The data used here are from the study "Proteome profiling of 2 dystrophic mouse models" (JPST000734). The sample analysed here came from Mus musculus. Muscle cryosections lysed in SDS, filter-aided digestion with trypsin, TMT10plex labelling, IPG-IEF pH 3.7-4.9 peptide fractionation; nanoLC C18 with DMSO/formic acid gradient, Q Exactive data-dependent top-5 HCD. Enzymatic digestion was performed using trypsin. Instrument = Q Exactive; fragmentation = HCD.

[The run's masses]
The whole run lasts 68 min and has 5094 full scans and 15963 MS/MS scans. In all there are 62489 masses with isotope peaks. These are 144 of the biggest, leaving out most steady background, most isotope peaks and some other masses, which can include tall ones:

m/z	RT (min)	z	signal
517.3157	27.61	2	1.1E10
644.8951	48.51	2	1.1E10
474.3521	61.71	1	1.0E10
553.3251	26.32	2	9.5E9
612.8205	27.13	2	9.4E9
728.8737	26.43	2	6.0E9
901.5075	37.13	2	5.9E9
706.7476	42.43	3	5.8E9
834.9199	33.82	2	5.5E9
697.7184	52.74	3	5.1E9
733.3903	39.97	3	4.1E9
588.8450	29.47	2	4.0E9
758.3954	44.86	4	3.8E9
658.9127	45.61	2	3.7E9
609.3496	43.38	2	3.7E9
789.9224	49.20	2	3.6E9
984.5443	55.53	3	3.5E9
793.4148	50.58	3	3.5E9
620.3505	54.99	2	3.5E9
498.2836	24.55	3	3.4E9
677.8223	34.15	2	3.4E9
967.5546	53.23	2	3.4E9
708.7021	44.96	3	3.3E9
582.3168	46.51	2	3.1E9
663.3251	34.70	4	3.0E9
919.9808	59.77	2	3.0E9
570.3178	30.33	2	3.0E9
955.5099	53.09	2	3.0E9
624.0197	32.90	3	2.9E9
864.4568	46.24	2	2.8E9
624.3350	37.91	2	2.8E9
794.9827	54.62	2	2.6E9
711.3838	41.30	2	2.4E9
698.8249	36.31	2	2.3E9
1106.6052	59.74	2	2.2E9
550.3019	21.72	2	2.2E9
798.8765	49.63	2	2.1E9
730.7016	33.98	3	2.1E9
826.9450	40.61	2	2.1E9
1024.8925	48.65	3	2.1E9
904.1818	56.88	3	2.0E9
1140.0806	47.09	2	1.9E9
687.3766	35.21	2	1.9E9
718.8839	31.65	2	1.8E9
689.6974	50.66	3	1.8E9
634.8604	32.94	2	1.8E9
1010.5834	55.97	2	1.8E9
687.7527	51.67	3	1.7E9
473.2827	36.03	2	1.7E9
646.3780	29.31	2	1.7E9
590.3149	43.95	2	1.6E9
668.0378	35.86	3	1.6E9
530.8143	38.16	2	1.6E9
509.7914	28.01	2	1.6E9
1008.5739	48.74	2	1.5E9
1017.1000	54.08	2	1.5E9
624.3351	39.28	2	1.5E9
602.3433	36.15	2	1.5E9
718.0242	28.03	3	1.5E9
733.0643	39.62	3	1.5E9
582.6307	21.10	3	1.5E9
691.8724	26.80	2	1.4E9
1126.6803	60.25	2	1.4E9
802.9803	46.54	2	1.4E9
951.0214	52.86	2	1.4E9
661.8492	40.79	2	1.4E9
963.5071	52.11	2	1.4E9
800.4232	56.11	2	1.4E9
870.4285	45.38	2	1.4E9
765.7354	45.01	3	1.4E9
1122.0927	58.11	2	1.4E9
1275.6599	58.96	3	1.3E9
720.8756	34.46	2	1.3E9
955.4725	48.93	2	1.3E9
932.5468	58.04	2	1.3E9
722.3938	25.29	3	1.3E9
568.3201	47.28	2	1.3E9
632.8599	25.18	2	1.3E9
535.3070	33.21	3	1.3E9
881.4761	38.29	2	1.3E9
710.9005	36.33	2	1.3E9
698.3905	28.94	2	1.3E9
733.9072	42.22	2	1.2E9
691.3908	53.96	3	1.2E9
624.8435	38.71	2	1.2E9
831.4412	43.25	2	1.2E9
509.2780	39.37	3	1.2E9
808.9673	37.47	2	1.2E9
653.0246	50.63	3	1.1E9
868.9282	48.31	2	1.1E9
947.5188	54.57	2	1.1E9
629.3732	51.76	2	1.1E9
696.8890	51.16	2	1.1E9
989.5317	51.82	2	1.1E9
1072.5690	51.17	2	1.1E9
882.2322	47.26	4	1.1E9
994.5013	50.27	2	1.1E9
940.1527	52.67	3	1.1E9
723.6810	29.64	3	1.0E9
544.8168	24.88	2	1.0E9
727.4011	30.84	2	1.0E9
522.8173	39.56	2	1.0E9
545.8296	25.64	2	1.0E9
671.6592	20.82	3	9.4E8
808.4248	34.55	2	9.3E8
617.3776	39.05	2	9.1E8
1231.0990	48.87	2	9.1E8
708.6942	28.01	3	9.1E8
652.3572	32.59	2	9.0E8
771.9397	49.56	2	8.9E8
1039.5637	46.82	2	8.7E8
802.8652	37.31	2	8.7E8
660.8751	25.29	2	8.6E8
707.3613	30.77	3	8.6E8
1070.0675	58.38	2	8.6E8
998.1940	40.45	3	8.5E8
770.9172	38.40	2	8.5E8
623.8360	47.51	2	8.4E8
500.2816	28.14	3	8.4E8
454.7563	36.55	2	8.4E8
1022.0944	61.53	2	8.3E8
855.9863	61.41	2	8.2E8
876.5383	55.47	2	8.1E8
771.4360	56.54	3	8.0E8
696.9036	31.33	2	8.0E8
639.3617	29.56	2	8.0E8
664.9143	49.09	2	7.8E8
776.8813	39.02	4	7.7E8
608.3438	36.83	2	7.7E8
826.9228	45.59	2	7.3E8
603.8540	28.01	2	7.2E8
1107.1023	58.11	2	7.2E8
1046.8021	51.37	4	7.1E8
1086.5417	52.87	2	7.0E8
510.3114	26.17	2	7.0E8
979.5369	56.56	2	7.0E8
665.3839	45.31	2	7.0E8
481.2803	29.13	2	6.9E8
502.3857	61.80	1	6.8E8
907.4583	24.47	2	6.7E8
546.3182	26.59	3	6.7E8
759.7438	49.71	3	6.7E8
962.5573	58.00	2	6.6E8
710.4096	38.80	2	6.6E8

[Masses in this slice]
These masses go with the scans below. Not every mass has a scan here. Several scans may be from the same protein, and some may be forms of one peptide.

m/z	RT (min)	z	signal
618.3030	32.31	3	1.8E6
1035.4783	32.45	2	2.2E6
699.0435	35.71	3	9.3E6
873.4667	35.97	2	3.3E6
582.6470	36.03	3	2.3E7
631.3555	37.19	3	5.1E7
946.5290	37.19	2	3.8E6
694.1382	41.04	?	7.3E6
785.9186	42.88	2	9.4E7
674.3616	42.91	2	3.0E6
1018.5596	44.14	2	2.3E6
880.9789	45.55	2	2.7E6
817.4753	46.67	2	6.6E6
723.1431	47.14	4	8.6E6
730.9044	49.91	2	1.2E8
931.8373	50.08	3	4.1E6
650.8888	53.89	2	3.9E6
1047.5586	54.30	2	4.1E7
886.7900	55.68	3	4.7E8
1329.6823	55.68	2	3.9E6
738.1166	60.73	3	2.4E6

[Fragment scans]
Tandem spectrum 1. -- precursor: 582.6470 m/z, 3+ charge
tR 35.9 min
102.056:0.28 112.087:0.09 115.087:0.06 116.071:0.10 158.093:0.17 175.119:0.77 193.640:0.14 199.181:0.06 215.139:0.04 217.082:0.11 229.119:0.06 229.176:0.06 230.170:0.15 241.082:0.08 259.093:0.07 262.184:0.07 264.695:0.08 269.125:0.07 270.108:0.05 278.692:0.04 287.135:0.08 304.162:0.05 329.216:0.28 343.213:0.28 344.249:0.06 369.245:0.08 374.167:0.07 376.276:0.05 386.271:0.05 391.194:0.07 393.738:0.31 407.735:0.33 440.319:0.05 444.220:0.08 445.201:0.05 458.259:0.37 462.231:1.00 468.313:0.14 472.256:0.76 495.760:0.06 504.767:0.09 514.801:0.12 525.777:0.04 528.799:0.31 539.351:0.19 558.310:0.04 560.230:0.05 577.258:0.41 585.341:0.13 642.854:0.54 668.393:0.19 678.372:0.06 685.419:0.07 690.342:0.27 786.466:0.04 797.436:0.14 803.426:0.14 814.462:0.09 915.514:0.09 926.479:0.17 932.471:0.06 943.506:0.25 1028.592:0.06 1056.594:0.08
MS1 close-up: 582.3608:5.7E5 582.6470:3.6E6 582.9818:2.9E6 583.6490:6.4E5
Proposed peptide: (+229.16)-RVAEQ(+0.98)ELLDASER (confidence 0.99)
Source protein: Myosin-4 (Myh4, Q5SX39)
Peak identities: 175.119 is y1 +R, 304.162 is y2 +E, 391.194 is y3 +S, 462.231 is y4 +A, 577.258 is y5 +D, 690.342 is y6 +L, 803.426 is y7 +L, 932.471 is y8 +E, 386.271 is b1 +(+229.16)-R, 193.640 is b1++, 278.692 is b3++ +VA, 685.419 is b4 +E, 343.213 is b4++, 814.462 is b5 +Q(+0.98), 407.735 is b5++, 943.506 is b6 +E, 472.256 is b6++, 1056.594 is b7 +L, 528.799 is b7++, 585.341 is b8++ +L, 642.854 is b9++ +D, 678.372 is b10++ +A, 158.093 is y1-NH3, 287.135 is y2-NH3, 374.167 is y3-NH3, 444.220 is y4-H2O, 445.201 is y4-NH3, 560.230 is y5-NH3, 468.313 is b2-NH3, 539.351 is b3-NH3, 668.393 is b4-NH3, 797.436 is b5-NH3, 926.479 is b6-NH3, 786.466 is a5, 915.514 is a6, 1028.592 is a7, 217.082 is internal SE, 229.119 is internal LD, 241.082 is internal EQ(+0.98)-H2O, 259.093 is internal EQ(+0.98), 102.056 is imm(E), 112.087 is imm(R-NH3), 230.170 is whole tag

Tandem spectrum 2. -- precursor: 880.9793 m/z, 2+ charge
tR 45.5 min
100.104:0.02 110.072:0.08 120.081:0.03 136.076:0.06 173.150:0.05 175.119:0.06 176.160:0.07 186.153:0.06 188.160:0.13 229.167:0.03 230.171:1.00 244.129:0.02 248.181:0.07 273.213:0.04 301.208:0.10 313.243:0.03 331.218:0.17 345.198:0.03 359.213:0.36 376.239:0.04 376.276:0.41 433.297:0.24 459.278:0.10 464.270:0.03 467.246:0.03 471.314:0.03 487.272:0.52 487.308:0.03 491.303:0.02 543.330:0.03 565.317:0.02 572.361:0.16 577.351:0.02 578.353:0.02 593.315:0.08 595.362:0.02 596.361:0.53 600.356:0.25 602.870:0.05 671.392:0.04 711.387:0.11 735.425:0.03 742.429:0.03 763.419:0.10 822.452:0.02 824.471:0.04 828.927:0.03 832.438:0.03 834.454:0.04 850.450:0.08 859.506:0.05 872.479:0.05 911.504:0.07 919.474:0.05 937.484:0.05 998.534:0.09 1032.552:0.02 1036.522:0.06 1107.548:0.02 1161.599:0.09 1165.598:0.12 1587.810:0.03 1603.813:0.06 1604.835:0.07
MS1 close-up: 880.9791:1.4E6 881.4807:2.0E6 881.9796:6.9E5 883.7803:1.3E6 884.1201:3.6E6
Proposed peptide: (+229.16)-EQIYSSLDYGK(+229.16) (confidence 0.99)
Source protein: Spectrin beta chain, erythrocytic (Sptb, P15508)
Peak identities: 376.276 is y1 +K(+229.16), 433.297 is y2 +G, 596.361 is y3 +Y, 711.387 is y4 +D, 824.471 is y5 +L, 911.504 is y6 +S, 998.534 is y7 +S, 1161.599 is y8 +Y, 359.213 is b1 +(+229.16)-E, 487.272 is b2 +Q, 600.356 is b3 +I, 763.419 is b4 +Y, 850.450 is b5 +S, 937.484 is b6 +S, 1165.598 is b8 +LD, 578.353 is y3-H2O, 832.438 is b5-H2O, 919.474 is b6-H2O, 1032.552 is b7-H2O, 331.218 is a1, 459.278 is a2, 572.361 is a3, 735.425 is a4, 822.452 is a5, 136.076 is imm(Y), 230.171 is whole tag

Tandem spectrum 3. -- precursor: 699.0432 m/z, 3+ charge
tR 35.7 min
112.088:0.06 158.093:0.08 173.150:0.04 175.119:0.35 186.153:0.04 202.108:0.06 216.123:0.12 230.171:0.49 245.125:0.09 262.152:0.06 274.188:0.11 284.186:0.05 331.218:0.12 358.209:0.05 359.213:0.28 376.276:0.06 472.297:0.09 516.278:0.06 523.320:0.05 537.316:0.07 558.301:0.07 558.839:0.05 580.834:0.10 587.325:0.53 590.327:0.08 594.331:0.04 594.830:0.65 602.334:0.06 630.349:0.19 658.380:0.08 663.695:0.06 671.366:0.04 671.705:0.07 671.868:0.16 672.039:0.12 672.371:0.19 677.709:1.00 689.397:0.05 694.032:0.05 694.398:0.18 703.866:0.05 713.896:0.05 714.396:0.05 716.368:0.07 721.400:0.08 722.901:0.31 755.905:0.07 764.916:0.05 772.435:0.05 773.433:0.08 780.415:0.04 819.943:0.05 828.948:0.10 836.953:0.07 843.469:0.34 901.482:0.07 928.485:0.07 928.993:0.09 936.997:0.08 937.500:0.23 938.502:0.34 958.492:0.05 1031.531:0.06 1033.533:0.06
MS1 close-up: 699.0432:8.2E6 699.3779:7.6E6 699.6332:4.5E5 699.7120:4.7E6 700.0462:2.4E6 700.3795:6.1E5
Proposed peptide: (+229.16)-Q(+0.98)LDEK(+229.16)DAM(+15.99)VSQLSR (confidence 0.99)
Source protein: Myosin-4 (Myh4, Q5SX39)
Peak identities: 175.119 is y1 +R, 262.152 is y2 +S, 590.327 is y5 +SQL, 689.397 is y6 +V, 359.213 is b1 +(+229.16)-Q(+0.98), 472.297 is b2 +L, 587.325 is b3 +D, 716.368 is b4 +E, 537.316 is b5++ +K(+229.16), 594.830 is b6++ +D, 630.349 is b7++ +A, 703.866 is b8++ +M(+15.99), 158.093 is y1-NH3, 245.125 is y2-NH3, 358.209 is y3-NH3, 672.371 is y6-NH3, 772.435 is y7-CH4SO, 843.469 is y8-CH4SO, 958.492 is y9-CH4SO, 331.218 is a1, 677.709 is prec-CH4SO+++, 602.334 is internal DEK(+229.16), 112.088 is imm(R-NH3), 230.171 is whole tag

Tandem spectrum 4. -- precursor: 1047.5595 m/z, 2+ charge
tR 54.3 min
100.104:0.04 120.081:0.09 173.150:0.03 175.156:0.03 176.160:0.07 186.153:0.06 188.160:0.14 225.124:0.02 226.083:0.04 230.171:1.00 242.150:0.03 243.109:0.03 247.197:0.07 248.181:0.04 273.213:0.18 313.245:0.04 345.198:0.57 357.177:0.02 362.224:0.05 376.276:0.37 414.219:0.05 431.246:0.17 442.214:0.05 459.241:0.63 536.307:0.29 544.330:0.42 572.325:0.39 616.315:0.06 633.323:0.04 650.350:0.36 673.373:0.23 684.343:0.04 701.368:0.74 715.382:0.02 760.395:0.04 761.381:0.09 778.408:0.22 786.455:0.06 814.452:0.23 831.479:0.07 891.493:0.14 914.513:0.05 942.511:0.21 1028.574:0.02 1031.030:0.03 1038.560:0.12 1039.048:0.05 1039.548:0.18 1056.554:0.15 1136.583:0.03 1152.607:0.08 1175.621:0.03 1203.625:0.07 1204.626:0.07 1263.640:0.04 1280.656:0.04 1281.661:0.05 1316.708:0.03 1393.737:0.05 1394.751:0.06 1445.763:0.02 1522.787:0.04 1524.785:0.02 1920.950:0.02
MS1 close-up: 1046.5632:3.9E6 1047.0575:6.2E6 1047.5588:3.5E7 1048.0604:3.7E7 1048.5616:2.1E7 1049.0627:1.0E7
Proposed peptide: (+229.16)-DNLELQNFLQNC(+57.02)K(+229.16) (confidence 0.99)
Source protein: Spectrin beta chain, erythrocytic (Sptb, P15508)
Peak identities: 376.276 is y1 +K(+229.16), 536.307 is y2 +C(+57.02), 650.350 is y3 +N, 778.408 is y4 +Q, 891.493 is y5 +L, 1038.560 is y6 +F, 1152.607 is y7 +N, 1280.656 is y8 +Q, 1393.737 is y9 +L, 1522.787 is y10 +E, 345.198 is b1 +(+229.16)-D, 459.241 is b2 +N, 572.325 is b3 +L, 701.368 is b4 +E, 814.452 is b5 +L, 942.511 is b6 +Q, 1056.554 is b7 +N, 1203.625 is b8 +F, 1316.708 is b9 +L, 633.323 is y3-NH3, 760.395 is y4-H2O, 761.381 is y4-NH3, 1263.640 is y8-NH3, 442.214 is b2-NH3, 684.343 is b4-NH3, 431.246 is a2, 544.330 is a3, 673.373 is a4, 786.455 is a5, 914.513 is a6, 1175.621 is a8, 1039.048 is prec-NH3++, 242.150 is internal LQ, 243.109 is internal QN, 357.177 is internal NLE, 120.081 is imm(F), 230.171 is whole tag, 1204.626 is b8 iso1, 1281.661 is y8 iso1, 1394.751 is y9 iso1

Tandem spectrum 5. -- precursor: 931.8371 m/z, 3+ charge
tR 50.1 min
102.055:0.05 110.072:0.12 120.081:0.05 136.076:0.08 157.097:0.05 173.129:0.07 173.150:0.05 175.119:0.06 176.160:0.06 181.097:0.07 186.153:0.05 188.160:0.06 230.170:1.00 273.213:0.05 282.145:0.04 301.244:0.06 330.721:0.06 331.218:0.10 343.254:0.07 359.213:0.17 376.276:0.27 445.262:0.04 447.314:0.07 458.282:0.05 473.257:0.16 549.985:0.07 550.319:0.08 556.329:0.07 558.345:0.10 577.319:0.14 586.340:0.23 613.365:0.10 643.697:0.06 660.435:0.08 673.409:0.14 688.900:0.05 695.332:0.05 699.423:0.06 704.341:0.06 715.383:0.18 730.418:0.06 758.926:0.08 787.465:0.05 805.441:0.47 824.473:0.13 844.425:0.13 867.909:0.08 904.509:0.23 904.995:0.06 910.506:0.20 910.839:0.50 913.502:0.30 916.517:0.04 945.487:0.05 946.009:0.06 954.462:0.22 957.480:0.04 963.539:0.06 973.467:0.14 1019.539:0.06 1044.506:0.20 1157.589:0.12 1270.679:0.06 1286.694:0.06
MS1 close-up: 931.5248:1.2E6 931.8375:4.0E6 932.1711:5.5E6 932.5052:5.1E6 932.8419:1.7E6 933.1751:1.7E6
Proposed peptide: (+229.16)-ENLEEEAIIM(+15.99)K(+229.16)DVPNW(+31.99)K(+229.16) (confidence 0.85)
Source protein: NADH dehydrogenase [ubiquinone] 1 alpha subcomplex subunit 13 (Ndufa13, Q9ERS2)
Peak identities: 376.276 is y1 +K(+229.16), 805.441 is y4 +PNW(+31.99), 904.509 is y5 +V, 1019.539 is y6 +D, 688.900 is y7++ +K(+229.16), 359.213 is b1 +(+229.16)-E, 473.257 is b2 +N, 586.340 is b3 +L, 715.383 is b4 +E, 844.425 is b5 +E, 973.467 is b6 +E, 1044.506 is b7 +A, 1157.589 is b8 +I, 1270.679 is b9 +I, 577.319 is y2-NH3, 331.218 is a1, 445.262 is a2, 558.345 is a3, 910.506 is prec-CH4SO+++, 102.055 is imm(E), 230.170 is whole tag, 910.839 is prec-CH4SO+++ iso1

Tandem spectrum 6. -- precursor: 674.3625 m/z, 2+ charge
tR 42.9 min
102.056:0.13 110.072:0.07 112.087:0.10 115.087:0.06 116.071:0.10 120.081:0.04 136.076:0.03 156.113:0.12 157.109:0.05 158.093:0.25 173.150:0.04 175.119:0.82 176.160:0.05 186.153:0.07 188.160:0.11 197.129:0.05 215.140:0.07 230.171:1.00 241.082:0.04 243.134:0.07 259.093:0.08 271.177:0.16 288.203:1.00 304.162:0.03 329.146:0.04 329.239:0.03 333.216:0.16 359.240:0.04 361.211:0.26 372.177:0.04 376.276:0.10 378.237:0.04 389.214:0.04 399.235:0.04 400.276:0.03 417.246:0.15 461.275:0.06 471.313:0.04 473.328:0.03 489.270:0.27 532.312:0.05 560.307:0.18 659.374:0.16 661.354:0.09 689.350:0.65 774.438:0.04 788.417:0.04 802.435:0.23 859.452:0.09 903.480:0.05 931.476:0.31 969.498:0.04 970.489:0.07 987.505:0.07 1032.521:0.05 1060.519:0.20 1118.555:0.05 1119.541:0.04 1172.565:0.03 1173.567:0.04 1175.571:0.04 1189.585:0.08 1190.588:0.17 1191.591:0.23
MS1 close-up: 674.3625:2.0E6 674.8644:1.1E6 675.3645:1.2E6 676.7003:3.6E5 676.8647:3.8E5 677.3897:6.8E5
Proposed peptide: (+229.16)-MQAEIEELR (confidence 0.99)
Source protein: Myosin-4 (Myh4, Q5SX39)
Peak identities: 175.119 is y1 +R, 288.203 is y2 +L, 417.246 is y3 +E, 659.374 is y5 +IE, 788.417 is y6 +E, 859.452 is y7 +A, 987.505 is y8 +Q, 361.211 is b1 +(+229.16)-M, 489.270 is b2 +Q, 560.307 is b3 +A, 689.350 is b4 +E, 802.435 is b5 +I, 931.476 is b6 +E, 1060.519 is b7 +E, 157.109 is y1-H2O, 158.093 is y1-NH3, 271.177 is y2-NH3, 399.235 is y3-H2O, 969.498 is y8-H2O, 970.489 is y8-NH3, 333.216 is a1, 461.275 is a2, 532.312 is a3, 661.354 is a4, 774.438 is a5, 903.480 is a6, 1032.521 is a7, 215.140 is internal EI-CO, 241.082 is internal EE-H2O, 243.134 is internal EI, 259.093 is internal EE, 329.146 is internal QAE, 372.177 is internal EIE, 102.056 is imm(E), 112.087 is imm(R-NH3), 230.171 is whole tag

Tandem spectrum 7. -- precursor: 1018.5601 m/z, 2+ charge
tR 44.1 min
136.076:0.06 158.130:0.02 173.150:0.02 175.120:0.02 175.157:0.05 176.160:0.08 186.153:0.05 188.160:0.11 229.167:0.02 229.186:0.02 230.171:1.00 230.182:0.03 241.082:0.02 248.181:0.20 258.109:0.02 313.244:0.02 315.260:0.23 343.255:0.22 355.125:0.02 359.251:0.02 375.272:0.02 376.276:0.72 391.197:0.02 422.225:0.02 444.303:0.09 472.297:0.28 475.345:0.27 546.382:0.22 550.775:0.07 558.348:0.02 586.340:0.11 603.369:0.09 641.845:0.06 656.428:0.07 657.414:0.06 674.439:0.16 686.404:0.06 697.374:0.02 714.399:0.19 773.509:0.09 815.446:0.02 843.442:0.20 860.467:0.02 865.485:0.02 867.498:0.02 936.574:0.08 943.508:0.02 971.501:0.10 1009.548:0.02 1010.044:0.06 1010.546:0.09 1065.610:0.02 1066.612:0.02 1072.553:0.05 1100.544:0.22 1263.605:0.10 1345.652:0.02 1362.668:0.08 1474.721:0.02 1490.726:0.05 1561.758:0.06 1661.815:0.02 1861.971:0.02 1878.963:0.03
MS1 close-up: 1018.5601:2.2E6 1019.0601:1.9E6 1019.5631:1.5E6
Proposed peptide: (+229.16)-LENQEQEYVQAVK(+229.16) (confidence 0.99)
Source protein: Annexin A1 (Anxa1, P10107)
Peak identities: 376.276 is y1 +K(+229.16), 475.345 is y2 +V, 546.382 is y3 +A, 674.439 is y4 +Q, 773.509 is y5 +V, 936.574 is y6 +Y, 1065.610 is y7 +E, 343.255 is b1 +(+229.16)-L, 472.297 is b2 +E, 586.340 is b3 +N, 714.399 is b4 +Q, 843.442 is b5 +E, 971.501 is b6 +Q, 1100.544 is b7 +E, 1263.605 is b8 +Y, 1362.668 is b9 +V, 1490.726 is b10 +Q, 1561.758 is b11 +A, 359.251 is y1-NH3, 656.428 is y4-H2O, 657.414 is y4-NH3, 697.374 is b4-NH3, 1345.652 is b9-NH3, 315.260 is a1, 444.303 is a2, 558.348 is a3, 686.404 is a4, 815.446 is a5, 943.508 is a6, 1072.553 is a7, 1009.548 is prec-H2O++, 1010.044 is prec-NH3++, 258.109 is internal QE, 391.197 is internal YVQ, 136.076 is imm(Y), 230.171 is whole tag, 1010.546 is prec-NH3++ iso1, 1066.612 is y7 iso1

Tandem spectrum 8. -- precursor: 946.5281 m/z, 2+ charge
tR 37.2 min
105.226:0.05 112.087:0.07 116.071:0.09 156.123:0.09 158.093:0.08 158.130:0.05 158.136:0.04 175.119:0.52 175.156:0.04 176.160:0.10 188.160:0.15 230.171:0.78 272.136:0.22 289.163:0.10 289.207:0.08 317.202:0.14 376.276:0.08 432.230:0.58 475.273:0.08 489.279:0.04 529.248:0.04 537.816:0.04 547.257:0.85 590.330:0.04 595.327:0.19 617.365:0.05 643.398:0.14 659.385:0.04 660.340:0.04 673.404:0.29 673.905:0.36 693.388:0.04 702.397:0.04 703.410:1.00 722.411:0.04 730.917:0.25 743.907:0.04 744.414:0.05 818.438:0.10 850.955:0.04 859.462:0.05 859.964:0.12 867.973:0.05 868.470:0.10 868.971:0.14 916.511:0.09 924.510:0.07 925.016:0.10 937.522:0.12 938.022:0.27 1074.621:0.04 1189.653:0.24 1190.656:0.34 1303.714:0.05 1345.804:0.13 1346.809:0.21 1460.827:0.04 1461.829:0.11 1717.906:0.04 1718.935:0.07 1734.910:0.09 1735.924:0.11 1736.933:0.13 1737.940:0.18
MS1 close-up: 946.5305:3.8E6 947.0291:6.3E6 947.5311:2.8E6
Proposed peptide: (+229.16)-SDDLGK(+229.16)DLTTVNR (confidence 0.99)
Source protein: Spectrin beta chain, erythrocytic (Sptb, P15508)
Peak identities: 175.119 is y1 +R, 289.163 is y2 +N, 489.279 is y4 +TV, 590.330 is y5 +T, 703.410 is y6 +L, 818.438 is y7 +D, 1345.804 is y10 +LGK(+229.16), 673.404 is y10++, 1460.827 is y11 +D, 730.917 is y11++, 317.202 is b1 +(+229.16)-S, 432.230 is b2 +D, 547.257 is b3 +D, 660.340 is b4 +L, 1074.621 is b6 +GK(+229.16), 537.816 is b6++, 1189.653 is b7 +D, 595.327 is b7++, 702.397 is b9++ +LT, 158.093 is y1-NH3, 272.136 is y2-NH3, 722.411 is y11-NH3++, 529.248 is b3-H2O, 693.388 is b9-H2O++, 743.907 is b10-H2O++, 850.955 is b12-NH3++, 289.207 is a1, 937.522 is prec-H2O++, 938.022 is prec-NH3++, 643.398 is internal DLGK(+229.16), 112.087 is imm(R-NH3), 230.171 is whole tag, 673.905 is y10++ iso1, 744.414 is b10-H2O++ iso1, 1190.656 is b7 iso1, 1346.809 is y10 iso1

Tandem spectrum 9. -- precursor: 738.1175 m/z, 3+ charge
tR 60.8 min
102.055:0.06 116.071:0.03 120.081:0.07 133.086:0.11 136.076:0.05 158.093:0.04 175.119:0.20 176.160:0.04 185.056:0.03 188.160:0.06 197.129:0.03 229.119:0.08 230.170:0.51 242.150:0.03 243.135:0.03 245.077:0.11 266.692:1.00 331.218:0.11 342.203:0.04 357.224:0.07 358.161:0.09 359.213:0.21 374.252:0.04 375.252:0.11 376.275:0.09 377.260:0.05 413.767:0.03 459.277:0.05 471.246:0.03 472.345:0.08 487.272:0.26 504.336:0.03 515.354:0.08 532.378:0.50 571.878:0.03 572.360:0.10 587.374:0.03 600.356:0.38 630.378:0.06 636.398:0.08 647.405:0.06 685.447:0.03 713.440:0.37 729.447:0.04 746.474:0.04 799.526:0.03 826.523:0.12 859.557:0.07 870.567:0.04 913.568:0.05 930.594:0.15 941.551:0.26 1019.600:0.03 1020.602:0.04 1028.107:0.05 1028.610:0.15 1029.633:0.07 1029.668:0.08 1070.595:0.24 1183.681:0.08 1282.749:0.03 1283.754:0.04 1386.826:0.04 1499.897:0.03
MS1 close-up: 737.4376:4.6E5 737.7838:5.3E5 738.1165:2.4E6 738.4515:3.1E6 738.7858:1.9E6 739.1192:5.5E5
Proposed peptide: (+229.16)-EQLLLDELVALVDK(+229.16)R (confidence 0.99)
Source protein: EH domain-binding protein 1 (Ehbp1, Q69ZW3)
Peak identities: 175.119 is y1 +R, 532.378 is y2 +K(+229.16), 266.692 is y2++, 647.405 is y3 +D, 746.474 is y4 +V, 859.557 is y5 +L, 930.594 is y6 +A, 1029.668 is y7 +V, 571.878 is y8++ +L, 636.398 is y9++ +E, 1386.826 is y10 +D, 1499.897 is y11 +L, 359.213 is b1 +(+229.16)-E, 487.272 is b2 +Q, 600.356 is b3 +L, 713.440 is b4 +L, 826.523 is b5 +L, 941.551 is b6 +D, 1070.595 is b7 +E, 1183.681 is b8 +L, 1282.749 is b9 +V, 158.093 is y1-NH3, 515.354 is y2-NH3, 630.378 is y3-NH3, 729.447 is y4-NH3, 913.568 is y6-NH3, 331.218 is a1, 459.277 is a2, 572.360 is a3, 685.447 is a4, 229.119 is internal LD, 242.150 is internal QL, 243.135 is internal EL, 245.077 is internal DE, 342.203 is internal LLD, 358.161 is internal LDE, 471.246 is internal LLDE, 102.055 is imm(E), 230.170 is whole tag, 1283.754 is b9 iso1

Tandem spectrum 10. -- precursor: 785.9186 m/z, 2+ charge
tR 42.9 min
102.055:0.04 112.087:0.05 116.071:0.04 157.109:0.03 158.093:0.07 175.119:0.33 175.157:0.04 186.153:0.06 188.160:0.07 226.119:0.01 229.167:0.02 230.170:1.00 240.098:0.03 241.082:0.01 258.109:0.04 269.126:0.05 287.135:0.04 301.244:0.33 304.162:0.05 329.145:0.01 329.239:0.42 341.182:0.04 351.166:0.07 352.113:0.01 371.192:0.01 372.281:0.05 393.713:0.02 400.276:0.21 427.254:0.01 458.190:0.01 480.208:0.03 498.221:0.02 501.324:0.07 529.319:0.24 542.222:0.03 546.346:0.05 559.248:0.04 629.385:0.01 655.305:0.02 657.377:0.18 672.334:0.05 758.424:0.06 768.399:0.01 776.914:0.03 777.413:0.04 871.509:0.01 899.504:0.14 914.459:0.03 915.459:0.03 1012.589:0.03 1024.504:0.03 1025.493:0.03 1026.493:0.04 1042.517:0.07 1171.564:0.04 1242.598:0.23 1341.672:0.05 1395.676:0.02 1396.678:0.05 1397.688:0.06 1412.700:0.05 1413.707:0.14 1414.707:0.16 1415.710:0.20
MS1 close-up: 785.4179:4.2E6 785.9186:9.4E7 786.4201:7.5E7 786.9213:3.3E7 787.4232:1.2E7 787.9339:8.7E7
Proposed peptide: (+229.16)-VAEQELLD(-18.01)ASER (confidence 0.65); else (+229.16)-VAEQELLDAS(-18.01)ER (confidence 0.20)
Source protein: Myosin-4 (Myh4, Q5SX39)
Peak identities (first sequence): 175.119 is y1 +R, 304.162 is y2 +E, 559.248 is y5 +D(-18.01)AS, 672.334 is y6 +L, 914.459 is y8 +EL, 1042.517 is y9 +Q, 1171.564 is y10 +E, 1242.598 is y11 +A, 329.239 is b1 +(+229.16)-V, 400.276 is b2 +A, 529.319 is b3 +E, 657.377 is b4 +Q, 899.504 is b6 +EL, 1012.589 is b7 +L, 157.109 is y1-H2O, 158.093 is y1-NH3, 287.135 is y2-NH3, 542.222 is y5-NH3, 655.305 is y6-NH3, 1024.504 is y9-H2O, 1025.493 is y9-NH3, 301.244 is a1, 372.281 is a2, 501.324 is a3, 629.385 is a4, 871.509 is a6, 776.914 is prec-H2O++, 240.098 is internal EQ-H2O, 258.109 is internal EQ, 329.145 is internal AEQ, 371.192 is internal QEL, 458.190 is internal AEQE, 102.055 is imm(E), 112.087 is imm(R-NH3), 230.170 is whole tag, 777.413 is prec-H2O++ iso1, 915.459 is y8 iso1

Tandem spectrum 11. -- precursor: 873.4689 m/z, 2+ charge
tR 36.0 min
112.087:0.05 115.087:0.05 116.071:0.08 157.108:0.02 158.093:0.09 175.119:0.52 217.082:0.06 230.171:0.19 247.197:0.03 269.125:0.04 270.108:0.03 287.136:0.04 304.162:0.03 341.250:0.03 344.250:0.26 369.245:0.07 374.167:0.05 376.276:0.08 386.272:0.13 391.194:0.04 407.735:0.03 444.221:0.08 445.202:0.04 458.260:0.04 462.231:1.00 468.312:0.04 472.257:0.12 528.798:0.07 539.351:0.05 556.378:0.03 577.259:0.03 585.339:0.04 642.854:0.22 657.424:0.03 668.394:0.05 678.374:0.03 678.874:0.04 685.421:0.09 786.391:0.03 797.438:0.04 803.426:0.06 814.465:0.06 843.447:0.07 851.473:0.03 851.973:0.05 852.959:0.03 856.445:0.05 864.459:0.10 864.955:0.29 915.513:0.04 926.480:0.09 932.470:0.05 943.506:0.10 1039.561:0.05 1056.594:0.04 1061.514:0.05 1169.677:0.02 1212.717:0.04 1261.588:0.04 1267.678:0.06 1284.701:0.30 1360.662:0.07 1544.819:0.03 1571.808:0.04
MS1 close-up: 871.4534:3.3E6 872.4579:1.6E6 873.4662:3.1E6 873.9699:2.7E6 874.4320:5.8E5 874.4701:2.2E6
The same neutral mass as scan 1, at another charge and at about the same time. The peaks in common include scan 1's b10++, y1, y2, y3, y4, y5, y7 and y8.
Proposed peptide: (+229.16)-RVAEQ(+0.98)ELLDASER (confidence 0.99)
Source protein: Myosin-4 (Myh4, Q5SX39)
Peak identities: 175.119 is y1 +R, 304.162 is y2 +E, 391.194 is y3 +S, 462.231 is y4 +A, 577.259 is y5 +D, 803.426 is y7 +LL, 932.470 is y8 +E, 1061.514 is y9 +Q(+0.98), 1261.588 is y11 +AE, 1360.662 is y12 +V, 386.272 is b1 +(+229.16)-R, 556.378 is b3 +VA, 685.421 is b4 +E, 814.465 is b5 +Q(+0.98), 943.506 is b6 +E, 472.257 is b6++, 1056.594 is b7 +L, 528.798 is b7++, 1169.677 is b8 +L, 585.339 is b8++, 1284.701 is b9 +D, 642.854 is b9++, 678.374 is b10++ +A, 1571.808 is b12 +SE, 157.108 is y1-H2O, 158.093 is y1-NH3, 287.136 is y2-NH3, 374.167 is y3-NH3, 444.221 is y4-H2O, 445.202 is y4-NH3, 468.312 is b2-NH3, 539.351 is b3-NH3, 668.394 is b4-NH3, 797.438 is b5-NH3, 926.480 is b6-NH3, 1039.561 is b7-NH3, 1267.678 is b9-NH3, 657.424 is a4, 915.513 is a6, 864.459 is prec-H2O++, 864.955 is prec-NH3++, 217.082 is internal SE, 112.087 is imm(R-NH3), 230.171 is whole tag, 678.874 is b10++ iso1

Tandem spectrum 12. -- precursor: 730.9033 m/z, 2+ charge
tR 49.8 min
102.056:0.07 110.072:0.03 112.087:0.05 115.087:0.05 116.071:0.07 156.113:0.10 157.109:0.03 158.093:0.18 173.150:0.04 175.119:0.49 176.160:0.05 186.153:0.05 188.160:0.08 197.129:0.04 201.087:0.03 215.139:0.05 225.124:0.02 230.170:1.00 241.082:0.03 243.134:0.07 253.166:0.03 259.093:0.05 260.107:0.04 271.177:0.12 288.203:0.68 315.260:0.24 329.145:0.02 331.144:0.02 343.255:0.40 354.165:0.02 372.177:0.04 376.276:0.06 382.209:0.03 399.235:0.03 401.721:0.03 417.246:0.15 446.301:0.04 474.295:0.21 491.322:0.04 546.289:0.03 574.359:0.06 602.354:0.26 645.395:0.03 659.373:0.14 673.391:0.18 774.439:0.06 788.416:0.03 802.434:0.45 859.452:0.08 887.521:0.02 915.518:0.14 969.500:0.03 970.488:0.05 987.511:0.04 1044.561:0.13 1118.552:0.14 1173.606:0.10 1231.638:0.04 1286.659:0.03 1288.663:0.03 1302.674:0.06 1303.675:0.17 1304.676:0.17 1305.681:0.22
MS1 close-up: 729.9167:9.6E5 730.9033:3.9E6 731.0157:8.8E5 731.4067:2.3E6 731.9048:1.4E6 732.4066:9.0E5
Compared with scan 6, the neutral mass is about 113.08 Da heavier. Recurring here: scan 6's y1, y2, y3, y5, y6, y7 and y8. Moved by the same mass: scan 6's b1 to 474.295 (b2 here), b2 to 602.354 (b3 here), b3 to 673.391 (b4 here), b4 to 802.434 (b5 here), b5 to 915.518 (b6 here).
Proposed peptide: (+229.16)-LMQAEIEELR (confidence 0.99)
Source protein: Myosin-4 (Myh4, Q5SX39)
Peak identities: 175.119 is y1 +R, 288.203 is y2 +L, 417.246 is y3 +E, 546.289 is y4 +E, 659.373 is y5 +I, 788.416 is y6 +E, 859.452 is y7 +A, 987.511 is y8 +Q, 1118.552 is y9 +M, 343.255 is b1 +(+229.16)-L, 474.295 is b2 +M, 602.354 is b3 +Q, 673.391 is b4 +A, 802.434 is b5 +E, 915.518 is b6 +I, 1044.561 is b7 +E, 1173.606 is b8 +E, 157.109 is y1-H2O, 158.093 is y1-NH3, 271.177 is y2-NH3, 399.235 is y3-H2O, 969.500 is y8-H2O, 970.488 is y8-NH3, 315.260 is a1, 446.301 is a2, 574.359 is a3, 645.395 is a4, 774.439 is a5, 887.521 is a6, 201.087 is internal AE, 215.139 is internal EI-CO, 225.124 is internal EI-H2O, 241.082 is internal EE-H2O, 243.134 is internal EI, 259.093 is internal EE, 260.107 is internal MQ, 329.145 is internal QAE, 331.144 is internal MQA, 354.165 is internal EIE-H2O, 372.177 is internal EIE, 102.056 is imm(E), 112.087 is imm(R-NH3), 230.170 is whole tag

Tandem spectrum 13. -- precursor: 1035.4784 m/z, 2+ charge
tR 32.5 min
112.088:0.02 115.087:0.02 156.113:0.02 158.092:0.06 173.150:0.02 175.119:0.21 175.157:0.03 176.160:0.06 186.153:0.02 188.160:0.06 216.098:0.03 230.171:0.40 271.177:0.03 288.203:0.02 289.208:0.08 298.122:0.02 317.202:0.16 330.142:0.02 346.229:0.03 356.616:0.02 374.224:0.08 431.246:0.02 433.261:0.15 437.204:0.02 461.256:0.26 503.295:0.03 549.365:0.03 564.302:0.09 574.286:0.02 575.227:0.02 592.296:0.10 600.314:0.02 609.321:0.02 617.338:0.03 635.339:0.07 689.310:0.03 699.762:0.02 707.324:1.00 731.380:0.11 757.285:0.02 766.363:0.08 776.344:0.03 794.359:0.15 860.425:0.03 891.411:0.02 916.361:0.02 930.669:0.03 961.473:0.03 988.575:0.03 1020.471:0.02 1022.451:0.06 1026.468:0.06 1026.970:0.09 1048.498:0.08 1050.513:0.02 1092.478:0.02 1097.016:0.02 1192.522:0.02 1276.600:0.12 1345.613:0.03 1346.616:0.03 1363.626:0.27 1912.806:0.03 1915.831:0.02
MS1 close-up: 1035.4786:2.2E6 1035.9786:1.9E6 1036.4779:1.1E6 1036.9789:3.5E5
Proposed peptide: (+229.16)-SGSMDSPMSTENNSQLR (confidence 0.99)
Source protein: von Willebrand factor A domain-containing protein 5A (Vwa5a, Q99KC8)
Peak identities: 175.119 is y1 +R, 288.203 is y2 +L, 503.295 is y4 +SQ, 617.338 is y5 +N, 731.380 is y6 +N, 860.425 is y7 +E, 961.473 is y8 +T, 1048.498 is y9 +S, 1276.600 is y11 +PM, 1363.626 is y12 +S, 317.202 is b1 +(+229.16)-S, 374.224 is b2 +G, 461.256 is b3 +S, 592.296 is b4 +M, 707.324 is b5 +D, 794.359 is b6 +S, 891.411 is b7 +P, 1022.451 is b8 +M, 158.092 is y1-NH3, 271.177 is y2-NH3, 600.314 is y5-NH3, 1345.613 is y12-H2O, 574.286 is b4-H2O, 689.310 is b5-H2O, 776.344 is b6-H2O, 1192.522 is b10-H2O, 289.208 is a1, 346.229 is a2, 433.261 is a3, 564.302 is a4, 766.363 is a6, 1026.468 is prec-H2O++, 1026.970 is prec-NH3++, 216.098 is internal SQ, 330.142 is internal NSQ, 112.088 is imm(R-NH3), 230.171 is whole tag, 1346.616 is y12-H2O iso1

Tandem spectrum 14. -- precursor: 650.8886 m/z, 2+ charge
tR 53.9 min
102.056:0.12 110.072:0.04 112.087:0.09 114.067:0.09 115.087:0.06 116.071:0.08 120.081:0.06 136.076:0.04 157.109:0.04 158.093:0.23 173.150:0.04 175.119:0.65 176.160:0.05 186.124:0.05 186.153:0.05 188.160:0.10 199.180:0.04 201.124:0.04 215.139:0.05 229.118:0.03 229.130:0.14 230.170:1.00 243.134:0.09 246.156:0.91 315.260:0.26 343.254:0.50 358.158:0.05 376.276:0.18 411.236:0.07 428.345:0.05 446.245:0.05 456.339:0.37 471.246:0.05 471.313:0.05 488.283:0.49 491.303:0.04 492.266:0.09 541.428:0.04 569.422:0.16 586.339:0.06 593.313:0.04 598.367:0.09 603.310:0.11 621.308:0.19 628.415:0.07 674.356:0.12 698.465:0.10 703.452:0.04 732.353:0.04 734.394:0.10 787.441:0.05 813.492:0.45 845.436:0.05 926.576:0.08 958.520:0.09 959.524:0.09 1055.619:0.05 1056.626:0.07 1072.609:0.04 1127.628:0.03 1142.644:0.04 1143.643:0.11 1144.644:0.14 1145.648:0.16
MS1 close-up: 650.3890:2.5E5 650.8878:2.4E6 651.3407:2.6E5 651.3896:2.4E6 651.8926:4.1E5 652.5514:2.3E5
Proposed peptide: (+229.16)-LLIEDLEAR (confidence 0.99)
Source protein: NADH dehydrogenase [ubiquinone] 1 alpha subcomplex subunit 13 (Ndufa13, Q9ERS2)
Peak identities: 175.119 is y1 +R, 246.156 is y2 +A, 488.283 is y4 +LE, 603.310 is y5 +D, 732.353 is y6 +E, 845.436 is y7 +I, 958.520 is y8 +L, 343.254 is b1 +(+229.16)-L, 456.339 is b2 +L, 569.422 is b3 +I, 698.465 is b4 +E, 813.492 is b5 +D, 926.576 is b6 +L, 1055.619 is b7 +E, 157.109 is y1-H2O, 158.093 is y1-NH3, 229.130 is y2-NH3, 471.246 is y8-NH3++, 315.260 is a1, 428.345 is a2, 541.428 is a3, 201.124 is internal DL-CO, 215.139 is internal IE-CO, 229.118 is internal DL, 243.134 is internal IE, 358.158 is internal IED, 102.056 is imm(E), 112.087 is imm(R-NH3), 230.170 is whole tag, 959.524 is y8 iso1, 1056.626 is b7 iso1

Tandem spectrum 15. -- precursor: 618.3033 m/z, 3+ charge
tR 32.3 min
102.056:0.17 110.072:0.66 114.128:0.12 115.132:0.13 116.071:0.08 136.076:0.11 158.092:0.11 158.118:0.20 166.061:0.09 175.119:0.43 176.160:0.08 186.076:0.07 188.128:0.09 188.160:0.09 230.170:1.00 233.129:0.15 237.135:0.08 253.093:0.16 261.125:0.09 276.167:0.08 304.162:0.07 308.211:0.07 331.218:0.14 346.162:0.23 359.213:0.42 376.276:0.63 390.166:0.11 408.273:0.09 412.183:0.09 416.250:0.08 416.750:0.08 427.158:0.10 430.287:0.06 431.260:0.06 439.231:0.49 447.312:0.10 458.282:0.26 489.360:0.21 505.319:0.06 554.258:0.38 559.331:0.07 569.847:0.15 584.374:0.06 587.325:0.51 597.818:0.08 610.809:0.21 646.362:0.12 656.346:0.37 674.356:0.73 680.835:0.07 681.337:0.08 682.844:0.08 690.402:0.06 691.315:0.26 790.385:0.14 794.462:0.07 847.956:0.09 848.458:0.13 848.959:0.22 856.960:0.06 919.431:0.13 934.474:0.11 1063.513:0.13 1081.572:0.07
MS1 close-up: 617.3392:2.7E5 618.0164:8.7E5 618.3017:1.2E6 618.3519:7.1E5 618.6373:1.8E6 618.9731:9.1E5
Proposed peptide: (+229.16)-EVESPYEVHDYTR (confidence 0.99)
Source protein: GRB10-interacting GYF protein 2 (Gigyf2, Q6Y7W8)
Peak identities: 175.119 is y1 +R, 276.167 is y2 +T, 439.231 is y3 +Y, 554.258 is y4 +D, 691.315 is y5 +H, 346.162 is y5++, 790.385 is y6 +V, 919.431 is y7 +E, 359.213 is b1 +(+229.16)-E, 458.282 is b2 +V, 587.325 is b3 +E, 674.356 is b4 +S, 934.474 is b6 +PY, 1063.513 is b7 +E, 158.092 is y1-NH3, 656.346 is b4-H2O, 331.218 is a1, 430.287 is a2, 559.331 is a3, 646.362 is a4, 233.129 is internal PY-CO, 237.135 is internal VH, 253.093 is internal HD, 261.125 is internal PY, 390.166 is internal PYE, 102.056 is imm(E), 110.072 is imm(H), 136.076 is imm(Y), 230.170 is whole tag

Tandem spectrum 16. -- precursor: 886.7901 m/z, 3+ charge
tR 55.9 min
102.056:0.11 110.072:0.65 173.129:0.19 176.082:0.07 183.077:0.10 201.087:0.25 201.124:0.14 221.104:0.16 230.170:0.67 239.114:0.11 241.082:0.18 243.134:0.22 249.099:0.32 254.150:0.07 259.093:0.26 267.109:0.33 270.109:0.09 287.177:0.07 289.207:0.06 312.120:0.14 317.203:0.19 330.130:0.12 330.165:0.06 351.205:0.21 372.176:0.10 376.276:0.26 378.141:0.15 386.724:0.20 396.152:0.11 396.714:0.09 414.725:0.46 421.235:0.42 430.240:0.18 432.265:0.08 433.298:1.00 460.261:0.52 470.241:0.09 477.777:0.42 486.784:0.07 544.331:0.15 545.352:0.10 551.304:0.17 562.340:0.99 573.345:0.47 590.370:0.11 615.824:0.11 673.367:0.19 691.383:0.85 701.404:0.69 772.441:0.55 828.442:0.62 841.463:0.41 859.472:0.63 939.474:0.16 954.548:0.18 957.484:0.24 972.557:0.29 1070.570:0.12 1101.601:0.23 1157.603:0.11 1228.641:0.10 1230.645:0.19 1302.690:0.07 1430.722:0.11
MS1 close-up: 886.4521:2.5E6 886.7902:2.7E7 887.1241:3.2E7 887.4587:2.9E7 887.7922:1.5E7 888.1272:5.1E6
Proposed peptide: (+229.16)-SE(+14.02)LQASLEEAEASLEHEEGK(+229.16) (confidence 0.90)
Source protein: Myosin-4 (Myh4, Q5SX39)
Peak identities: 376.276 is y1 +K(+229.16), 433.298 is y2 +G, 562.340 is y3 +E, 691.383 is y4 +E, 828.442 is y5 +H, 414.725 is y5++, 957.484 is y6 +E, 1070.570 is y7 +L, 1157.603 is y8 +S, 1228.641 is y9 +A, 317.203 is b1 +(+229.16)-S, 460.261 is b2 +E(+14.02), 573.345 is b3 +L, 701.404 is b4 +Q, 772.441 is b5 +A, 859.472 is b6 +S, 972.557 is b7 +L, 1101.601 is b8 +E, 1230.645 is b9 +E, 1430.722 is b11 +AE, 544.331 is y3-H2O, 673.367 is y4-H2O, 939.474 is y6-H2O, 470.241 is y6-H2O++, 841.463 is b6-H2O, 954.548 is b7-H2O, 289.207 is a1, 432.265 is a2, 545.352 is a3, 173.129 is internal SL-CO, 183.077 is internal EA-H2O, 201.087 is internal EA, 201.124 is internal SL, 239.114 is internal EH-CO, 241.082 is internal EE-H2O, 243.134 is internal LE, 249.099 is internal EH-H2O, 259.093 is internal EE, 267.109 is internal EH, 312.120 is internal EEA-H2O, 330.130 is internal EEA, 330.165 is internal SLE, 372.176 is internal LEE, 378.141 is internal EHE-H2O, 396.152 is internal EHE, 102.056 is imm(E), 110.072 is imm(H), 230.170 is whole tag

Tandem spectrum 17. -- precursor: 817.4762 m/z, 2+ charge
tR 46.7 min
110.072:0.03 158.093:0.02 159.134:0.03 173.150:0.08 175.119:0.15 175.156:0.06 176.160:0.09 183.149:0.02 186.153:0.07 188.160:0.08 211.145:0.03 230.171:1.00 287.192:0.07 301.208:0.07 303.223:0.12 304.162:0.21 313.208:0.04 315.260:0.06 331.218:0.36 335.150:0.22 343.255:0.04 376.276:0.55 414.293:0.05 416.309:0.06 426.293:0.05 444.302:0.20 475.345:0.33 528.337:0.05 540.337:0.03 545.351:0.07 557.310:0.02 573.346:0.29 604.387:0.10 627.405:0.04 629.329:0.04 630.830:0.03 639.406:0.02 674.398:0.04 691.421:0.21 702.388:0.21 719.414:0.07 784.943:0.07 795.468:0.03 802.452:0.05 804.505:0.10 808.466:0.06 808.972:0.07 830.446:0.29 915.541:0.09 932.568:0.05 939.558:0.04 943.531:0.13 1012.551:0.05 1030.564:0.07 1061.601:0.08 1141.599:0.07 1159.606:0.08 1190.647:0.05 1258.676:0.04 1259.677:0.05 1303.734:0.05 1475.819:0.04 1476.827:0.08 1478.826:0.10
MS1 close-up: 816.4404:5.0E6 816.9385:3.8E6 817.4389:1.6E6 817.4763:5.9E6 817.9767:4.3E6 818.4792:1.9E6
Proposed peptide: unidentified

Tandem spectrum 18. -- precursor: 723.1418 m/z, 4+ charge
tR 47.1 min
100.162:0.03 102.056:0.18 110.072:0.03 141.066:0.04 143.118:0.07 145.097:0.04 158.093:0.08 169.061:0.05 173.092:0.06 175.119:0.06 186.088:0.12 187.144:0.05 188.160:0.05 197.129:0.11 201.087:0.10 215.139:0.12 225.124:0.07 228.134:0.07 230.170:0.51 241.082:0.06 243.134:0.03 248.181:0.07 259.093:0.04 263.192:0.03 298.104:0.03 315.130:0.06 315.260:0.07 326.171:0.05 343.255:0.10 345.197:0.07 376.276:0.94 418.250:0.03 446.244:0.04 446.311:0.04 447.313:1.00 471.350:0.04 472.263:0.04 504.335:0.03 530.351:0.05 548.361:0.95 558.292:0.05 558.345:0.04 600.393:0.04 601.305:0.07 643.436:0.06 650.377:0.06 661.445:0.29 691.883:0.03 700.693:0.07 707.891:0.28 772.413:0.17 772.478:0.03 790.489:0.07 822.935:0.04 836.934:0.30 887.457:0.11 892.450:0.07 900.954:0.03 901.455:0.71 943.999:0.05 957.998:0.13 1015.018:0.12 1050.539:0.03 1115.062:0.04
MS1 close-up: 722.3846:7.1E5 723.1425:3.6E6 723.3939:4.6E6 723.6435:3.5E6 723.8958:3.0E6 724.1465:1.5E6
Proposed peptide: IK(+229.16)ELTERAEDEEEINAELTAK(+229.16) (confidence 0.99)
Source protein: Myosin-4 (Myh4, Q5SX39)
Peak identities: 376.276 is y1 +K(+229.16), 447.313 is y2 +A, 548.361 is y3 +T, 661.445 is y4 +L, 790.489 is y5 +E, 471.350 is b2 +IK(+229.16), 600.393 is b3 +E, 650.377 is b9++, 707.891 is b10++ +D, 472.263 is b10+++, 772.413 is b11++ +E, 836.934 is b12++ +E, 558.292 is b12+++, 901.455 is b13++ +E, 601.305 is b13+++, 957.998 is b14++ +I, 1015.018 is b15++ +N, 1050.539 is b16++ +A, 700.693 is b16+++, 1115.062 is b17++ +E, 530.351 is y3-H2O, 643.436 is y4-H2O, 772.478 is y5-H2O, 892.450 is b13-H2O++, 145.097 is internal TA-CO, 158.093 is internal NA-CO, 173.092 is internal TA, 186.088 is internal NA, 187.144 is internal LT-CO, 197.129 is internal LT-H2O, 201.087 is internal AE, 215.139 is internal LT, 225.124 is internal EL-H2O, 228.134 is internal IN, 241.082 is internal EE-H2O, 243.134 is internal EL, 259.093 is internal EE, 315.130 is internal NAE, 102.056 is imm(E), 230.170 is whole tag

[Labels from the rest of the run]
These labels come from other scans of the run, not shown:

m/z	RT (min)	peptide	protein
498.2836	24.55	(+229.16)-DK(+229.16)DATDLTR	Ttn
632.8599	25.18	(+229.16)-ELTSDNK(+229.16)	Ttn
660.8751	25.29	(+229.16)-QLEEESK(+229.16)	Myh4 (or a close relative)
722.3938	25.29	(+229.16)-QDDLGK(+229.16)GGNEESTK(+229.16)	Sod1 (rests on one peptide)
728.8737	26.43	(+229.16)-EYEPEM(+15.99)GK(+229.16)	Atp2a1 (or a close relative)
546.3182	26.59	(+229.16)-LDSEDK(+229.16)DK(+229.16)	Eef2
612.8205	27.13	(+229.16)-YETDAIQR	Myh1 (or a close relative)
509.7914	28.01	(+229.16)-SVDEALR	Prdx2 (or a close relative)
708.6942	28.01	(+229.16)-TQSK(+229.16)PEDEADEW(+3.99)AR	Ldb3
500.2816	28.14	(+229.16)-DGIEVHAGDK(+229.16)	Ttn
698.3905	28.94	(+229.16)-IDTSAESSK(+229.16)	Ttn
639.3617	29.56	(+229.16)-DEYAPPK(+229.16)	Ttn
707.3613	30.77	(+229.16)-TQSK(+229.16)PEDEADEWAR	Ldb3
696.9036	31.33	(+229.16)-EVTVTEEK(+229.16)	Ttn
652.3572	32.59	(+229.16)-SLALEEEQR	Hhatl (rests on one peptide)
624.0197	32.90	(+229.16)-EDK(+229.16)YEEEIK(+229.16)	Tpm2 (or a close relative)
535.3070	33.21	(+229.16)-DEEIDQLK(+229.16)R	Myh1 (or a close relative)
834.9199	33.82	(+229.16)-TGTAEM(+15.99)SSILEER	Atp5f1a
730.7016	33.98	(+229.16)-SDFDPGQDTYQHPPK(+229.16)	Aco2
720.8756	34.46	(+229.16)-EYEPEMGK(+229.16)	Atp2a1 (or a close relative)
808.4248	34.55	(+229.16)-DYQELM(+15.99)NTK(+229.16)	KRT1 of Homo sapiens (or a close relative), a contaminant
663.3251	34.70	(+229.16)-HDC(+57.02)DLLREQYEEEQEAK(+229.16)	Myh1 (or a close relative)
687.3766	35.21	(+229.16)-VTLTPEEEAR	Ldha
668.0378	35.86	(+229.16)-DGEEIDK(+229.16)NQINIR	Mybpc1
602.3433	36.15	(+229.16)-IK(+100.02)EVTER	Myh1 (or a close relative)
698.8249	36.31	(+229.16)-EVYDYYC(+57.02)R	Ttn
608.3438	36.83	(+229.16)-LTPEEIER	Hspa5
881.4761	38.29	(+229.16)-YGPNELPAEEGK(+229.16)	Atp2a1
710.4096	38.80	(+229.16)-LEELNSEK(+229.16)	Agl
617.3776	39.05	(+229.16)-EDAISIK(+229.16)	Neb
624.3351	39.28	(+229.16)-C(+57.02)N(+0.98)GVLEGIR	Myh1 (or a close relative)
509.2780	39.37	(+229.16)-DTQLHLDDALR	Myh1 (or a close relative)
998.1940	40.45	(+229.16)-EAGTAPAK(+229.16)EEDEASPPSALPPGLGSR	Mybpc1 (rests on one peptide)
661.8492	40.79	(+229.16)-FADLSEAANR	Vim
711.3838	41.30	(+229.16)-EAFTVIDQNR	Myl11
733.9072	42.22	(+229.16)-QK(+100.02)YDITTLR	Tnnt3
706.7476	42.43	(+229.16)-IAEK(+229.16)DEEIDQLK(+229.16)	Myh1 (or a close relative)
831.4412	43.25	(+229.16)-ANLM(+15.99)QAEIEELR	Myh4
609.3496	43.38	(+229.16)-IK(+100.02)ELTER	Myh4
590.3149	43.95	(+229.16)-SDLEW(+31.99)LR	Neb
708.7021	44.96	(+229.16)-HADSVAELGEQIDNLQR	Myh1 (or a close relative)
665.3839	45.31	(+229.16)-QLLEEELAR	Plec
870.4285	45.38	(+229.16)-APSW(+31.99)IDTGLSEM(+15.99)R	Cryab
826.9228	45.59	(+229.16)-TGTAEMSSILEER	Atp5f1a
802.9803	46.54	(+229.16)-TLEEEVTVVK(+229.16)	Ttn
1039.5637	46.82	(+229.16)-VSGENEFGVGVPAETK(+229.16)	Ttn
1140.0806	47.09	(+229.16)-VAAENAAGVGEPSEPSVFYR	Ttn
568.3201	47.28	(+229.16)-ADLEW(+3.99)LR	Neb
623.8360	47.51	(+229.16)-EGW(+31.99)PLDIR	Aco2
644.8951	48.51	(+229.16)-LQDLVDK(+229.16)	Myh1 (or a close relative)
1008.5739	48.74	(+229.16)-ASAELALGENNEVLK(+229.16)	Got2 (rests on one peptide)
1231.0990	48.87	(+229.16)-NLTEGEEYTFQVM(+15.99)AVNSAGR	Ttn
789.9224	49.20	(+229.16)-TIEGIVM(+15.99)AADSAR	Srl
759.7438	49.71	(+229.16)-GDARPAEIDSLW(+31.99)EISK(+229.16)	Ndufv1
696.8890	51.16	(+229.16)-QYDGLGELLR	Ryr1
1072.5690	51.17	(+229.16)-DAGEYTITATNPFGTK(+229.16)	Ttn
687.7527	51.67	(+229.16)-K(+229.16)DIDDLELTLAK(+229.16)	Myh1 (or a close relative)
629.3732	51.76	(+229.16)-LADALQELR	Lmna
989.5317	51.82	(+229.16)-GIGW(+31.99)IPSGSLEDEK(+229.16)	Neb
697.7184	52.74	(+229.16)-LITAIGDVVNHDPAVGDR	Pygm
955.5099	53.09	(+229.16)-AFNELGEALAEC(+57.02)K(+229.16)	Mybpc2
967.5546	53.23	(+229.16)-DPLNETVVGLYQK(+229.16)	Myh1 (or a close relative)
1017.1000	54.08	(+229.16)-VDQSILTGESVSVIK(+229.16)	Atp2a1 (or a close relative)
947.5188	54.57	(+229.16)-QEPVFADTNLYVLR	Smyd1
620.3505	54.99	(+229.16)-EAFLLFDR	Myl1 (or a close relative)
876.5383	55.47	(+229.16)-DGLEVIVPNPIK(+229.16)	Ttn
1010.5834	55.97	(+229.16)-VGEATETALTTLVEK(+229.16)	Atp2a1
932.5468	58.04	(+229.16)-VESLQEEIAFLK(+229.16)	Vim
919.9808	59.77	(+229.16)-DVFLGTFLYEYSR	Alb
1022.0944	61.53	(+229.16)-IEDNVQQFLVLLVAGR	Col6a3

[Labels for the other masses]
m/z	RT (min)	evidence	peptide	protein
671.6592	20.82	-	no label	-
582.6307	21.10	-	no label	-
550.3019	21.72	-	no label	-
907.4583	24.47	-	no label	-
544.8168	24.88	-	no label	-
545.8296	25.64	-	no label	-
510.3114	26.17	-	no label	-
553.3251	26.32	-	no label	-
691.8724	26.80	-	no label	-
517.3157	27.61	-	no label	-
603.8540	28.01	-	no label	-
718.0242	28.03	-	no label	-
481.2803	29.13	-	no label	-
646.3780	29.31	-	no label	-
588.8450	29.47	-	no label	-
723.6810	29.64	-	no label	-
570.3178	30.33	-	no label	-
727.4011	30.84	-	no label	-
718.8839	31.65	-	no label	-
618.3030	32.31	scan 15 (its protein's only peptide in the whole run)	(+229.16)-EVESPYEVHDYTR	Gigyf2 (rests on one peptide)
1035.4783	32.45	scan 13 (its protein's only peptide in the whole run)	(+229.16)-SGSMDSPMSTENNSQLR	Vwa5a (rests on one peptide)
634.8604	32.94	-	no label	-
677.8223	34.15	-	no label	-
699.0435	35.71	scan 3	(+229.16)-Q(+0.98)LDEK(+229.16)DAM(+15.99)VSQLSR	Myh4
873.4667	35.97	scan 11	(+229.16)-RVAEQ(+0.98)ELLDASER	Myh4
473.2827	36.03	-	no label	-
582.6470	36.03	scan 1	(+229.16)-RVAEQ(+0.98)ELLDASER	Myh4
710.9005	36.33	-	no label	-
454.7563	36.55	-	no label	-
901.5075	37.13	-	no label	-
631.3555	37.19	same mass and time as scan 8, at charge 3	(+229.16)-SDDLGK(+229.16)DLTTVNR	Sptb
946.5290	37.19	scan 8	(+229.16)-SDDLGK(+229.16)DLTTVNR	Sptb
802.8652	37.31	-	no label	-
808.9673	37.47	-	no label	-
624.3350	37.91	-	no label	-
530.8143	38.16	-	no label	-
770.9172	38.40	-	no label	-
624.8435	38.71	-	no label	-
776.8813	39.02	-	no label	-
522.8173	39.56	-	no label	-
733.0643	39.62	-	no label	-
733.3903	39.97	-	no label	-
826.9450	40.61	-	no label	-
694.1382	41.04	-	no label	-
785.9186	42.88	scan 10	(+229.16)-VAEQELLD(-18.01)ASER (site uncertain)	Myh4
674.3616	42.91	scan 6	(+229.16)-MQAEIEELR	Myh4
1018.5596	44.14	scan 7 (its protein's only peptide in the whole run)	(+229.16)-LENQEQEYVQAVK(+229.16)	Anxa1 (rests on one peptide)
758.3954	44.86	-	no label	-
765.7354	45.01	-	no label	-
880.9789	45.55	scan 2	(+229.16)-EQIYSSLDYGK(+229.16)	Sptb
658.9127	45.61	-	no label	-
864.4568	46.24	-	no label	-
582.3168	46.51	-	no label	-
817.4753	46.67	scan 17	no label	-
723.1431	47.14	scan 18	IK(+229.16)ELTERAEDEEEINAELTAK(+229.16)	Myh4
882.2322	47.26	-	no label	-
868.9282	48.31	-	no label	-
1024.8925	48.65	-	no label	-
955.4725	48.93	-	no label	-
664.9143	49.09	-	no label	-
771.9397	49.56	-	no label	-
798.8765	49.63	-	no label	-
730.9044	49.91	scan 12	(+229.16)-LMQAEIEELR	Myh4
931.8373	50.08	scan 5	(+229.16)-ENLEEEAIIM(+15.99)K(+229.16)DVPNW(+31.99)K(+229.16)	Ndufa13
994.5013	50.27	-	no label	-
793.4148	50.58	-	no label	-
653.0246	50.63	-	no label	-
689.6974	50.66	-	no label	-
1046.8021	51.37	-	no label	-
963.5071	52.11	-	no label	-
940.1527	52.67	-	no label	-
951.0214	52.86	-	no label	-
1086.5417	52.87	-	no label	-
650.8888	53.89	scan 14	(+229.16)-LLIEDLEAR	Ndufa13
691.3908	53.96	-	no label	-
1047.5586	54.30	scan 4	(+229.16)-DNLELQNFLQNC(+57.02)K(+229.16)	Sptb
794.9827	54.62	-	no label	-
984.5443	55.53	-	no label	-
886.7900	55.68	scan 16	(+229.16)-SE(+14.02)LQASLEEAEASLEHEEGK(+229.16)	Myh4
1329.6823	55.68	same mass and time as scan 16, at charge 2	(+229.16)-SE(+14.02)LQASLEEAEASLEHEEGK(+229.16)	Myh4
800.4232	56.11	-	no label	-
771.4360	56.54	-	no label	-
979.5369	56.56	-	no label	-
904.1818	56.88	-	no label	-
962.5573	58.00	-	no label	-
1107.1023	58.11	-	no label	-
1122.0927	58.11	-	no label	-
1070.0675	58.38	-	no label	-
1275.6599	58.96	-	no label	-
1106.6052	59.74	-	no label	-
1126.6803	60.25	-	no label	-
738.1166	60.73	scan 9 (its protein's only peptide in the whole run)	(+229.16)-EQLLLDELVALVDK(+229.16)R	Ehbp1 (rests on one peptide)
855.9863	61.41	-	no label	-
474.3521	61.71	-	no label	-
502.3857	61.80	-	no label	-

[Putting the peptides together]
- Scans 1, 3, 6, 10, 11, 12, 16 and 18: 7 peptides of Myosin-4 (Myh4, Q5SX39). These scans cover residues 923-943, 1294-1307, 1542-1561, 1684-1693 and 1704-1716 of its 1939 residues.
- Scans 2, 4 and 8: 3 peptides of Spectrin beta chain, erythrocytic (Sptb, P15508). These scans cover residues 649-659, 1264-1276 and 1396-1408 of its 2128 residues.
- Scans 5 and 14: 2 peptides of NADH dehydrogenase [ubiquinone] 1 alpha subcomplex subunit 13 (Ndufa13, Q9ERS2). These scans cover residues 60-68 and 89-105 of its 144 residues.